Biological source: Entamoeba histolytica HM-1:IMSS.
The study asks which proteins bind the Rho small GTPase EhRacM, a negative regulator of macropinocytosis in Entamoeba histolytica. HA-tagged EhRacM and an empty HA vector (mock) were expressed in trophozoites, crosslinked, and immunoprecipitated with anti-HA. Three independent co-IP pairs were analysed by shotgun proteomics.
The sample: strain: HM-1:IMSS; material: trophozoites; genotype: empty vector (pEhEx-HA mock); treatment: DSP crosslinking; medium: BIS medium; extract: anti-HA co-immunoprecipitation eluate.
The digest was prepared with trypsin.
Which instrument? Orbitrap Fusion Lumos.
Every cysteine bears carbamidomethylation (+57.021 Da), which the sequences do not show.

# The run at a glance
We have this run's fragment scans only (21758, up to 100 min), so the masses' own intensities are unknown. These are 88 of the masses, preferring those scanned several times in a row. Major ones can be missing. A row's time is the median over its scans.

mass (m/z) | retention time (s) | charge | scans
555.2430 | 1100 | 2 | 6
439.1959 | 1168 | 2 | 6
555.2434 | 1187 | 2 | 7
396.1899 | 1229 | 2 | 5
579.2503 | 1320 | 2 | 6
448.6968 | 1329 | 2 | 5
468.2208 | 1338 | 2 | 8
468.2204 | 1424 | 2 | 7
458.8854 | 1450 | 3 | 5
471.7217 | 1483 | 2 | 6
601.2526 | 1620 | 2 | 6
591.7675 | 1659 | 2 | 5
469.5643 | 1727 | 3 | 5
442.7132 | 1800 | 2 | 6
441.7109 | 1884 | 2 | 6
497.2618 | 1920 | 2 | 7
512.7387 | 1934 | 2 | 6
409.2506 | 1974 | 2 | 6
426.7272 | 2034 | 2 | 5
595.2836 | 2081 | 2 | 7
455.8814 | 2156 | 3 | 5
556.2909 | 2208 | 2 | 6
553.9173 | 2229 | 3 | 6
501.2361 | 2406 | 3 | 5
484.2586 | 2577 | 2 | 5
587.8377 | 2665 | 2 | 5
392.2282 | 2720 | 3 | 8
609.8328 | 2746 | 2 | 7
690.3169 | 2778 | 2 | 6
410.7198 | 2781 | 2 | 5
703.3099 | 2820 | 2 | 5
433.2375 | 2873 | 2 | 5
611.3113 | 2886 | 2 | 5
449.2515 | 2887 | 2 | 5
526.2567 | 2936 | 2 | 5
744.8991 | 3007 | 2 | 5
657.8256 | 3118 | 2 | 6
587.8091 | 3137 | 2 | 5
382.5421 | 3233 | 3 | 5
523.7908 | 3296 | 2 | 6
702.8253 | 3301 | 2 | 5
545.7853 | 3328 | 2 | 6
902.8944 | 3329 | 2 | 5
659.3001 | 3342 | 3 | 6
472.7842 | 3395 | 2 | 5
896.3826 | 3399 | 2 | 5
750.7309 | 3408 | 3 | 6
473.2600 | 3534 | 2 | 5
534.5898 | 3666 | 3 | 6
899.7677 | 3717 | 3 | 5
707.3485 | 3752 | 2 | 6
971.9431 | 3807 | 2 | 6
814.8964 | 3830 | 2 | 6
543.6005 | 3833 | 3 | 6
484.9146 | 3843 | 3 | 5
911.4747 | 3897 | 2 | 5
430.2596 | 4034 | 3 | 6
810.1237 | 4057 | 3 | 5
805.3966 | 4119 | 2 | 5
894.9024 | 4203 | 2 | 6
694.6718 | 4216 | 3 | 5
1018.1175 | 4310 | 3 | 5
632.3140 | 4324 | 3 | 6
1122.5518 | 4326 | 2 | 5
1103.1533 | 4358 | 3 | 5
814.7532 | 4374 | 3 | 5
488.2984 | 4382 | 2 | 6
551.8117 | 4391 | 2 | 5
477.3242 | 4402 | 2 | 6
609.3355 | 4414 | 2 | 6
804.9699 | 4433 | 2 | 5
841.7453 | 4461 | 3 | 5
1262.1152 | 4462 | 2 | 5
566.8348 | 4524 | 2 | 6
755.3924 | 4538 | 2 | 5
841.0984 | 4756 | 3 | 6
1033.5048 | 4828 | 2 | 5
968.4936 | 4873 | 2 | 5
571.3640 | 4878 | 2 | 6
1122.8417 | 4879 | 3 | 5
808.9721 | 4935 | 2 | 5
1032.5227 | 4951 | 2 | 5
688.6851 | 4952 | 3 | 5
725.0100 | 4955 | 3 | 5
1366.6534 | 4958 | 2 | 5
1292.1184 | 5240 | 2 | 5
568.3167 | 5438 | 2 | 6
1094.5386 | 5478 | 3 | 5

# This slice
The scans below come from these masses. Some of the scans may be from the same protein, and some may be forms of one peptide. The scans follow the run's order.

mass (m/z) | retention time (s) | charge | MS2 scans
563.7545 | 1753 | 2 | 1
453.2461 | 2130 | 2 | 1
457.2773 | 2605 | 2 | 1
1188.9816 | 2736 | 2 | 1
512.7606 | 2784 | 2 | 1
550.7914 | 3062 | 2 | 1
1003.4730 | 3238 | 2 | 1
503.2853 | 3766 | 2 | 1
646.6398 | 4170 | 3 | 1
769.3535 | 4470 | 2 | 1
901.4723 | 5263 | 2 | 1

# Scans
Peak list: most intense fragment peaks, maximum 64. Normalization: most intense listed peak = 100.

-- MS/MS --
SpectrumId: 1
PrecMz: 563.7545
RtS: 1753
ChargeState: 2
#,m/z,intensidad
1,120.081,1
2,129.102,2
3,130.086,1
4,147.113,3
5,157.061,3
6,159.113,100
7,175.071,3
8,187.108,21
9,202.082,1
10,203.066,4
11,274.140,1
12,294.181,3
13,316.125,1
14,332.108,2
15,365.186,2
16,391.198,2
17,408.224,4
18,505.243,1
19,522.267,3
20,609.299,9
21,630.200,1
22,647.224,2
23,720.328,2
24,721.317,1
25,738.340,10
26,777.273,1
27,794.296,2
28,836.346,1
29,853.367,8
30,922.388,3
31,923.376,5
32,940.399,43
Suggested sequence: SVSDESNNFK
Est. probability: 99%
Alternatives: none
Protein: Actinin-like protein, putative (EHI_155290, C4LW82)
Marked peaks:
147.11,y1
294.18,y2
408.22,y3
522.27,y4
609.30,y5
738.34,y6
853.37,y7
940.40,y8
187.11,b2
274.14,b3
129.10,y1-H2O
130.09,y1-NH3
391.20,y3-NH3
505.24,y4-NH3
720.33,y6-H2O
721.32,y6-NH3
836.35,y7-NH3
922.39,y8-H2O
923.38,y8-NH3
159.11,a2
175.07,int. SD-CO
202.08,int. SN
203.07,int. SD
316.13,int. SNN
332.11,int. SDE
120.08,F immonium

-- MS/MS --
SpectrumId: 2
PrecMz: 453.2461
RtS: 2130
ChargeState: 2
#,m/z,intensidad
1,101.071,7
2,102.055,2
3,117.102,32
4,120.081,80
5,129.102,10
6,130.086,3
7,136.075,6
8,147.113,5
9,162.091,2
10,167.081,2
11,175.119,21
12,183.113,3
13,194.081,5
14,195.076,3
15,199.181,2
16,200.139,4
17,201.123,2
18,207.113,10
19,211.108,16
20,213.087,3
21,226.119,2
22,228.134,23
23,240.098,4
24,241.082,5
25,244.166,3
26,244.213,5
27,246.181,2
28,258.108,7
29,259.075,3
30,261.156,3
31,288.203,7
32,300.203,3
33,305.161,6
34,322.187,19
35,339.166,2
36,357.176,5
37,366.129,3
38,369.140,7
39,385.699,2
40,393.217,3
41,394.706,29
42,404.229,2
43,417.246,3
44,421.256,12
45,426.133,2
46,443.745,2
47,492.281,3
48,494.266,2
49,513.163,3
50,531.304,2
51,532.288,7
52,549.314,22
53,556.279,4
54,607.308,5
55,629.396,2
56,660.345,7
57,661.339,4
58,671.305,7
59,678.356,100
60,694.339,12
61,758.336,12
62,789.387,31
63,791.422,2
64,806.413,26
Suggested sequence: VQEQVFR
Est. probability: 99%
Alternatives: none
Protein: Actinin-like protein, putative (EHI_155290, C4LW82)
Marked peaks:
175.12,y1
322.19,y2
421.26,y3
549.31,y4
678.36,y5
806.41,y6
228.13,b2
357.18,b3
305.16,y2-NH3
404.23,y3-NH3
531.30,y4-H2O
532.29,y4-NH3
660.35,y5-H2O
789.39,y6-NH3
394.71,y6-H2O++
211.11,b2-NH3
339.17,b3-H2O
200.14,a2
240.10,int. QE-H2O
258.11,int. QE
101.07,Q immonium
102.06,E immonium
120.08,F immonium

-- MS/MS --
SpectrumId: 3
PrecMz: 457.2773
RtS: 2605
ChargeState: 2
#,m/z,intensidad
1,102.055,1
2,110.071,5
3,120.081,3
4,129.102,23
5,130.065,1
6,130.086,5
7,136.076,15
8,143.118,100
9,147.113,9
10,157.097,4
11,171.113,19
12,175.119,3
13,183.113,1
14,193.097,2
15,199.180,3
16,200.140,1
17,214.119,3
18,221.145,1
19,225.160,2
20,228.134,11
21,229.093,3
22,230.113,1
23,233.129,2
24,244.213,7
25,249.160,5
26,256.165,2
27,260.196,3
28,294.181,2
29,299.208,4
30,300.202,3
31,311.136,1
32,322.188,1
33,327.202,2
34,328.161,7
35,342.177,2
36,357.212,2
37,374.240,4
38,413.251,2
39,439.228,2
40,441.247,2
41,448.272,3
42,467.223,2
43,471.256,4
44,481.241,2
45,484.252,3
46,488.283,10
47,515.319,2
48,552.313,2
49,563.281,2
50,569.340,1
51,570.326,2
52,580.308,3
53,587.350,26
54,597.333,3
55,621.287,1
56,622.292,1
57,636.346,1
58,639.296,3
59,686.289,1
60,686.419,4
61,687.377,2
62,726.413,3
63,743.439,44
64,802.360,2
Suggested sequence: GIGVVNNIK
Est. probability: 99%
Alternatives: none
Protein: Actinin-like protein, putative (EHI_155290, C4LW82)
Marked peaks:
147.11,y1
260.20,y2
374.24,y3
488.28,y4
587.35,y5
294.18,y5++
686.42,y6
743.44,y7
171.11,b2
228.13,b3
327.20,b4
129.10,y1-H2O
130.09,y1-NH3
357.21,y3-NH3
471.26,y4-NH3
570.33,y5-NH3
726.41,y7-NH3
636.35,b7-H2O
143.12,a2
200.14,a3
299.21,a4
448.27,precursor-H2O++
157.10,int. GV
214.12,int. VN
229.09,int. NN
256.17,int. GVV
328.16,int. VNN
342.18,int. NNI
441.25,int. VNNI

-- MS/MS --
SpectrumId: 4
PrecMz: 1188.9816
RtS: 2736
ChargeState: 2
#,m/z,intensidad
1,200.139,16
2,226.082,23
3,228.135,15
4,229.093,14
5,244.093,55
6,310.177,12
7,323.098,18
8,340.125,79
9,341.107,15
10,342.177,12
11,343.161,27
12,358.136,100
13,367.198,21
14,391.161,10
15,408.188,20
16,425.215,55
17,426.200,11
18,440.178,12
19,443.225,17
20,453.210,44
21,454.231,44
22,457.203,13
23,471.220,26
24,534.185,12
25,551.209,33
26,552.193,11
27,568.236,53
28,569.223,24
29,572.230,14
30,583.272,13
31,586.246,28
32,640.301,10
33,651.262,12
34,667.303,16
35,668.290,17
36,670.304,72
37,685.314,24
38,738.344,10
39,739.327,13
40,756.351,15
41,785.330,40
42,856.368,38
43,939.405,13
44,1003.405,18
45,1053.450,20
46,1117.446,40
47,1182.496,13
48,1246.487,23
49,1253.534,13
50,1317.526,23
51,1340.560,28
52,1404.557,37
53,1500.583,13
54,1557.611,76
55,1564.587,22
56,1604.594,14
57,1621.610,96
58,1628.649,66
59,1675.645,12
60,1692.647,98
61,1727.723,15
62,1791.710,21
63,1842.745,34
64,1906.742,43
Suggested sequence: ENNIDVAGCSAENM[Oxidation]ADSESGYK
Est. probability: 99%
Alternatives: none
Protein: Actinin-like protein, putative (EHI_155290, C4LW82)
Marked peaks:
310.18,y2
367.20,y3
454.23,y4
583.27,y5
670.30,y6
785.33,y7
856.37,y8
1003.41,y9
1117.45,y10
1246.49,y11
1317.53,y12
1404.56,y13
1564.59,y14
1621.61,y15
1692.65,y16
1791.71,y17
1906.74,y18
244.09,b2
358.14,b3
471.22,b4
586.25,b5
685.31,b6
756.35,b7
939.41,y9-CH4SO
1053.45,y10-CH4SO
1182.50,y11-CH4SO
1253.53,y12-CH4SO
1340.56,y13-CH4SO
1500.58,y14-CH4SO
1557.61,y15-CH4SO
1604.59,y15-NH3
1628.65,y16-CH4SO
1727.72,y17-CH4SO
1842.75,y18-CH4SO
226.08,b2-H2O
340.13,b3-H2O
341.11,b3-NH3
453.21,b4-H2O
568.24,b5-H2O
569.22,b5-NH3
667.30,b6-H2O
668.29,b6-NH3
738.34,b7-H2O
739.33,b7-NH3
443.23,a4
200.14,int. NI-CO
228.14,int. NI
229.09,int. NN
342.18,int. NNI
343.16,int. NID
457.20,int. NNID

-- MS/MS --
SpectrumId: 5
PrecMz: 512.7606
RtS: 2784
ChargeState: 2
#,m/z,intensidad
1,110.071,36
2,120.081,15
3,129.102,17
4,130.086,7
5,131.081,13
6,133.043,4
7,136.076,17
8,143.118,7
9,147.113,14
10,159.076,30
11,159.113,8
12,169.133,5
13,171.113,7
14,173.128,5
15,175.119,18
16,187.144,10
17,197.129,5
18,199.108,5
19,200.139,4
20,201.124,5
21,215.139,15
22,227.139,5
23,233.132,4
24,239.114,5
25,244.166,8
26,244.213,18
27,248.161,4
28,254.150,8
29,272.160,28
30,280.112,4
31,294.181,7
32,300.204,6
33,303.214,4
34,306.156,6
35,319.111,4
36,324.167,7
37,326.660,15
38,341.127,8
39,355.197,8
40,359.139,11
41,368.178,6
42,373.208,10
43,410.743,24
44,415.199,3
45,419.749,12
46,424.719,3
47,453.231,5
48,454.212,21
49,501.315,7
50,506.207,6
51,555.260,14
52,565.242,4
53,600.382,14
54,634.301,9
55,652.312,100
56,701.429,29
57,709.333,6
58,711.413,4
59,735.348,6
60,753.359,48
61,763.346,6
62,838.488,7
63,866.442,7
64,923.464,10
Suggested sequence: TGLTPTCFK
Est. probability: 99%
Alternatives: none
Protein: Actinin-like protein, putative (EHI_155290, C4LW82)
Marked peaks:
147.11,y1
294.18,y2
454.21,y3
555.26,y4
652.31,y5
326.66,y5++
753.36,y6
866.44,y7
923.46,y8
159.08,b2
272.16,b3
373.21,b4
129.10,y1-H2O
130.09,y1-NH3
634.30,y5-H2O
735.35,y6-H2O
368.18,y6-H2O++
424.72,y7-H2O++
453.23,y8-H2O++
254.15,b3-H2O
355.20,b4-H2O
131.08,a2
244.17,a3
143.12,int. GL-CO
171.11,int. GL
187.14,int. LT-CO
197.13,int. LT-H2O
199.11,int. TP
215.14,int. LT
341.13,int. PTC-H2O
359.14,int. PTC
506.21,int. PTCF
120.08,F immonium
133.04,C(cam) immonium

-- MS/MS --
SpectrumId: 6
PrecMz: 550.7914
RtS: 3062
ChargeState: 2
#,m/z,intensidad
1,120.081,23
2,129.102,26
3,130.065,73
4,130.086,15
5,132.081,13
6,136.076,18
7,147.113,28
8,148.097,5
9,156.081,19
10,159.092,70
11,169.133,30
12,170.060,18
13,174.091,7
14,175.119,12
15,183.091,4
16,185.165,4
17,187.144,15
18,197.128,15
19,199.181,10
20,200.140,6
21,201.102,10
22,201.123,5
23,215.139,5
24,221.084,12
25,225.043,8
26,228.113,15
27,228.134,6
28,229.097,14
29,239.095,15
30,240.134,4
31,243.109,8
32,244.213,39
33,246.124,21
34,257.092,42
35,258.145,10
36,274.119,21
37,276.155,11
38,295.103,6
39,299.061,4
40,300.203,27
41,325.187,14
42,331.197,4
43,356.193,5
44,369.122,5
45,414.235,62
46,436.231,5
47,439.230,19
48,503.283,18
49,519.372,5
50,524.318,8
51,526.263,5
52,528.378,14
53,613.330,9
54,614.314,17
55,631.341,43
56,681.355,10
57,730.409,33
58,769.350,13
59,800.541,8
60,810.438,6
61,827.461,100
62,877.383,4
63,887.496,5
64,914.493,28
Suggested sequence: WSPVQNIEK
Est. probability: 99%
Alternatives: none
Protein: E2 ubiquitin-conjugating enzyme (EHI_124480, C4LZI4)
Marked peaks:
147.11,y1
276.16,y2
503.28,y4
631.34,y5
730.41,y6
827.46,y7
414.24,y7++
914.49,y8
274.12,b2
129.10,y1-H2O
130.09,y1-NH3
258.15,y2-H2O
613.33,y5-H2O
614.31,y5-NH3
810.44,y7-NH3
246.12,a2
169.13,int. PV-CO
197.13,int. PV
200.14,int. VQ-CO
228.13,int. VQ
243.11,int. QN
325.19,int. PVQ
356.19,int. QNI
439.23,int. PVQN
681.36,int. PVQNIE
159.09,W immonium

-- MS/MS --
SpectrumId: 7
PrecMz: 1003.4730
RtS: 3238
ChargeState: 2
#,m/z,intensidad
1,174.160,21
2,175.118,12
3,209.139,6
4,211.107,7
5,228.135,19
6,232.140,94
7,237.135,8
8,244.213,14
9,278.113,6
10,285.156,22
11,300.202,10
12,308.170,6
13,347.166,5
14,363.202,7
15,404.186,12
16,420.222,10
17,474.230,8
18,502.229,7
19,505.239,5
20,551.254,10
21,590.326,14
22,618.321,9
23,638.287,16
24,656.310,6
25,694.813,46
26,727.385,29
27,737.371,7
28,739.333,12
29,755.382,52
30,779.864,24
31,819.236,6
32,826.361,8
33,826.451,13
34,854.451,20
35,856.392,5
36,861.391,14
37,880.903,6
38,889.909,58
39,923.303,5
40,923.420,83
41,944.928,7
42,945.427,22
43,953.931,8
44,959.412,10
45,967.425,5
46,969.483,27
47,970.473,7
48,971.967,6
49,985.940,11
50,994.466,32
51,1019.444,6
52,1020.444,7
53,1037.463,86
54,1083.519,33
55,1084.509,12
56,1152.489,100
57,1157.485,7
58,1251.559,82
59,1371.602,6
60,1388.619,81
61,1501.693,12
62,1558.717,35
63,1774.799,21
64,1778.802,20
Suggested sequence: VQGYGLHVDNPSTSFGDGR
Est. probability: 99%
Alternatives: none
Protein: Actinin-like protein, putative (EHI_155290, C4LW82)
Marked peaks:
175.12,y1
232.14,y2
347.17,y3
404.19,y4
551.25,y5
638.29,y6
739.33,y7
826.36,y8
923.42,y9
1037.46,y10
1152.49,y11
1251.56,y12
1388.62,y13
694.81,y13++
1501.69,y14
1558.72,y15
779.86,y15++
861.39,y16++
1778.80,y17
889.91,y17++
953.93,y18++
228.14,b2
285.16,b3
505.24,b5
618.32,b6
755.38,b7
854.45,b8
969.48,b9
1083.52,b10
1774.80,b17
1019.44,y10-H2O
1020.44,y10-NH3
1371.60,y13-NH3
880.90,y17-H2O++
944.93,y18-H2O++
945.43,y18-NH3++
211.11,b2-NH3
737.37,b7-H2O
590.33,a6
727.39,a7
826.45,a8
994.47,precursor-H2O++
209.14,int. HV-CO
237.14,int. HV
278.11,int. GYG
308.17,int. GLH

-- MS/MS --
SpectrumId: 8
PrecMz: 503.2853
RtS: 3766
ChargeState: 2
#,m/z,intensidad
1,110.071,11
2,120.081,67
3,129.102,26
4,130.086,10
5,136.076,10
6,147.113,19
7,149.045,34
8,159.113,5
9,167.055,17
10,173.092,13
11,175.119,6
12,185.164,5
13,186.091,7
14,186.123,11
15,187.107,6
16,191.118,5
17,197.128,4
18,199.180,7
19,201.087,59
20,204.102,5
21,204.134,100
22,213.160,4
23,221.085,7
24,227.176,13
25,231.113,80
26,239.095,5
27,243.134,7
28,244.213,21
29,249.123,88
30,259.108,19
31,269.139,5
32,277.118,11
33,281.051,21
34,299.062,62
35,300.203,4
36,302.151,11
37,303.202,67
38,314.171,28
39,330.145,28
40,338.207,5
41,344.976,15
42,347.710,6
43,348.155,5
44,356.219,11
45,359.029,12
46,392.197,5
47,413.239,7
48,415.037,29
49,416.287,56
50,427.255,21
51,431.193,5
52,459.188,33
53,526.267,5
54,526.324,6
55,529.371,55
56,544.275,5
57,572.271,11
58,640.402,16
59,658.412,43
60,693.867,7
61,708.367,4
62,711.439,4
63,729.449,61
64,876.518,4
Suggested sequence: EFAEILVGK
Est. probability: 99%
Alternatives: none
Protein: Actinin-like protein, putative (EHI_155290, C4LW82)
Marked peaks:
147.11,y1
204.13,y2
303.20,y3
416.29,y4
529.37,y5
658.41,y6
729.45,y7
876.52,y8
277.12,b2
348.16,b3
129.10,y1-H2O
130.09,y1-NH3
186.12,y2-H2O
187.11,y2-NH3
640.40,y6-H2O
711.44,y7-H2O
356.22,y7-H2O++
259.11,b2-H2O
330.15,b3-H2O
459.19,b4-H2O
572.27,b5-H2O
249.12,a2
173.09,int. AE-CO
185.16,int. LV-CO
199.18,int. IL-CO
201.09,int. AE
213.16,int. LV
227.18,int. IL
243.13,int. EI
314.17,int. AEI
427.26,int. AEIL
120.08,F immonium

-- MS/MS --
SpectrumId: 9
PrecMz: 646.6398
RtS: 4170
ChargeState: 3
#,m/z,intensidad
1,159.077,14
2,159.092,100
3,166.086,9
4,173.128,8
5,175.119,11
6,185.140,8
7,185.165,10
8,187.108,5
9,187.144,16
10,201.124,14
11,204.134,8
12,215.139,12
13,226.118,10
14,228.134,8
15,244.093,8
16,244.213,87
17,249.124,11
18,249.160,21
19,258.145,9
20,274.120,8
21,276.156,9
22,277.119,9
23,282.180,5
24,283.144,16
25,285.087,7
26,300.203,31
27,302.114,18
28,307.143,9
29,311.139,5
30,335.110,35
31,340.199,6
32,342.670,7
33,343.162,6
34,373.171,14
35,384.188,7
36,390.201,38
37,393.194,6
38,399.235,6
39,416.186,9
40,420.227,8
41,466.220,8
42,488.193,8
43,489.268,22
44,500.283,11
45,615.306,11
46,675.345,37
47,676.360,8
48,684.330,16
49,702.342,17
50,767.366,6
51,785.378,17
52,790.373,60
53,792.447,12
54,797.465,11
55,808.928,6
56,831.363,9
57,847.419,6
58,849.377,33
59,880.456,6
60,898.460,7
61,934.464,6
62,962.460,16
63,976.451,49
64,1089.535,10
Suggested sequence: TGNKVDSM[Oxidation]IWDWVNEK
Est. probability: 99%
Alternatives: none
Protein: Actinin-like protein, putative (EHI_155290, C4LW82)
Marked peaks:
276.16,y2
390.20,y3
489.27,y4
675.35,y5
790.37,y6
976.45,y7
1089.54,y8
159.08,b2
500.28,b5
615.31,b6
702.34,b7
849.38,b8
962.46,b9
258.15,y2-H2O
373.17,y3-NH3
384.19,b4-NH3
684.33,b7-H2O
342.67,b7-H2O++
343.16,b7-NH3++
785.38,b8-CH4SO
831.36,b8-H2O
416.19,b8-H2O++
898.46,b9-CH4SO
934.46,a9
244.09,int. NE
274.12,int. WD-CO
302.11,int. WD
399.24,int. GNKV
488.19,int. WDW
159.09,W immonium

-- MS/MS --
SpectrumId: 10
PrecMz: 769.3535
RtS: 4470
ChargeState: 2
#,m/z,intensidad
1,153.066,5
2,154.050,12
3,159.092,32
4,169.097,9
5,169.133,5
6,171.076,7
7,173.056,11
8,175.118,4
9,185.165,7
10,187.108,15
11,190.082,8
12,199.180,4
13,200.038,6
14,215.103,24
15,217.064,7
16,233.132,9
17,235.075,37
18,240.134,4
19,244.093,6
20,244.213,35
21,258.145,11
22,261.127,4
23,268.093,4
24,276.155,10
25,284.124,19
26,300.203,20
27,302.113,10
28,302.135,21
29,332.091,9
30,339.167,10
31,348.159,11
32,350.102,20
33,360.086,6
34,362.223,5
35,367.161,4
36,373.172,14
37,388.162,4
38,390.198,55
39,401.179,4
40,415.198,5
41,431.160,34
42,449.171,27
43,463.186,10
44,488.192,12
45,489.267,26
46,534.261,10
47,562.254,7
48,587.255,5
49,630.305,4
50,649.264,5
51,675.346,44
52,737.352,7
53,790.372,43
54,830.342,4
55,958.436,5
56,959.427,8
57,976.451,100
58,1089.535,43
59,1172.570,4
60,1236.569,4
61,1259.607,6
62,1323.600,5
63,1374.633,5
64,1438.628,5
Against scan 9, the neutral mass is about 400.21 Da lighter. Recurring here: that scan's y2, y3, y4, y5, y6, y7 and y8. Moved by the same mass: that scan's b6 to 215.10 (b2 here), b7 to 302.14 (b3 here), b8 to 449.17 (b4 here), b9 to 562.25 (b5 here).
Suggested sequence: VDSM[Oxidation]IWDWVNEK
Est. probability: 99%
Alternatives: none
Protein: Actinin-like protein, putative (EHI_155290, C4LW82)
Marked peaks:
276.16,y2
390.20,y3
489.27,y4
675.35,y5
790.37,y6
976.45,y7
1089.54,y8
1236.57,y9
1323.60,y10
1438.63,y11
215.10,b2
302.14,b3
449.17,b4
562.25,b5
258.15,y2-H2O
373.17,y3-NH3
958.44,y7-H2O
959.43,y7-NH3
1172.57,y9-CH4SO
1259.61,y10-CH4SO
1374.63,y11-CH4SO
284.12,b3-H2O
431.16,b4-H2O
187.11,a2
534.26,a5
737.35,precursor-CH4SO++
217.06,int. SM[Oxidation]-H2O
233.13,int. M[Oxidation]I-CO
235.08,int. SM[Oxidation]
244.09,int. NE
261.13,int. M[Oxidation]I
302.11,int. WD
332.09,int. DSM[Oxidation]-H2O
348.16,int. SM[Oxidation]I
350.10,int. DSM[Oxidation]
401.18,int. DWV
415.20,int. IWD
463.19,int. DSM[Oxidation]I
488.19,int. WDW
159.09,W immonium

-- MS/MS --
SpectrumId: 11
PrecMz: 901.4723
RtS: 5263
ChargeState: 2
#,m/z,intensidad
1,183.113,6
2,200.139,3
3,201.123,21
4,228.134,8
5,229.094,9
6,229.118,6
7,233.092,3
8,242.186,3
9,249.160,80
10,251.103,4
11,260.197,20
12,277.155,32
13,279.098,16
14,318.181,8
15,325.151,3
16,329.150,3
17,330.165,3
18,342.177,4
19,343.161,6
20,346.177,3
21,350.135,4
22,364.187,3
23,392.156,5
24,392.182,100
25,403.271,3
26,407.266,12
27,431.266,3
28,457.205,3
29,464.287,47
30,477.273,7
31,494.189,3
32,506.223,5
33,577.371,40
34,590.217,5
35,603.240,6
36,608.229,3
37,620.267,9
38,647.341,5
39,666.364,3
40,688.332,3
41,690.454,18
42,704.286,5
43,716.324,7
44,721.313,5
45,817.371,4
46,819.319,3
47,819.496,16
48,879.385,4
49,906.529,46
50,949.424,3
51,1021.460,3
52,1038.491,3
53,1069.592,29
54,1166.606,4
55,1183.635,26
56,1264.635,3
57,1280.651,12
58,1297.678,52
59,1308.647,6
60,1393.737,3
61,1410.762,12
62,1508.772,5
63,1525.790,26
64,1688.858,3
Suggested sequence: IYDINNYSEILGFLK
Est. probability: 99%
Alternatives: none
Protein: Actinin-like protein, putative (EHI_155290, C4LW82)
Marked peaks:
260.20,y2
407.27,y3
464.29,y4
577.37,y5
690.45,y6
819.50,y7
906.53,y8
1069.59,y9
1183.64,y10
1297.68,y11
1410.76,y12
1525.79,y13
1688.86,y14
277.16,b2
392.18,b3
242.19,y2-H2O
1166.61,y10-NH3
1280.65,y11-NH3
1393.74,y12-NH3
1508.77,y13-NH3
716.32,b6-NH3
879.39,b7-NH3
249.16,a2
364.19,a3
200.14,int. IN-CO
201.12,int. DI-CO
228.13,int. IN
229.09,int. NN
229.12,int. DI
233.09,int. YS-H2O
251.10,int. YS
279.10,int. YD
318.18,int. LGF
330.17,int. SEI
342.18,int. INN
343.16,int. DIN
392.16,int. NNY
431.27,int. ILGF
457.21,int. DINN
494.19,int. NYSE
506.22,int. YDIN

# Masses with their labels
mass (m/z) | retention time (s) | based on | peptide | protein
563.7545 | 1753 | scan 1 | SVSDESNNFK | Actinin-like protein, putative (C4LW82)
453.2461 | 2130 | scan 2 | VQEQVFR | Actinin-like protein, putative (C4LW82)
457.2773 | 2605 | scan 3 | GIGVVNNIK | Actinin-like protein, putative (C4LW82)
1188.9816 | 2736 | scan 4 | ENNIDVAGCSAENM[Oxidation]ADSESGYK | Actinin-like protein, putative (C4LW82)
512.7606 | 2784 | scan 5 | TGLTPTCFK | Actinin-like protein, putative (C4LW82)
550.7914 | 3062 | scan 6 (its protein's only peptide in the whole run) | WSPVQNIEK | E2 ubiquitin-conjugating enzyme (C4LZI4) (rests on one peptide)
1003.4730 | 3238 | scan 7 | VQGYGLHVDNPSTSFGDGR | Actinin-like protein, putative (C4LW82)
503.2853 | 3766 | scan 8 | EFAEILVGK | Actinin-like protein, putative (C4LW82)
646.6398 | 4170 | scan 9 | TGNKVDSM[Oxidation]IWDWVNEK | Actinin-like protein, putative (C4LW82)
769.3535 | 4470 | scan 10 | VDSM[Oxidation]IWDWVNEK | Actinin-like protein, putative (C4LW82)
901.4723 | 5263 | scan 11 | IYDINNYSEILGFLK | Actinin-like protein, putative (C4LW82)

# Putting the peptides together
- Scans 1, 2, 3, 4, 5, 7, 8, 9, 10 and 11: 10 peptides of Actinin-like protein, putative (EHI_155290, C4LW82). These scans cover residues 12-18, 29-55, 68-104 and 122-166 of its 500 residues.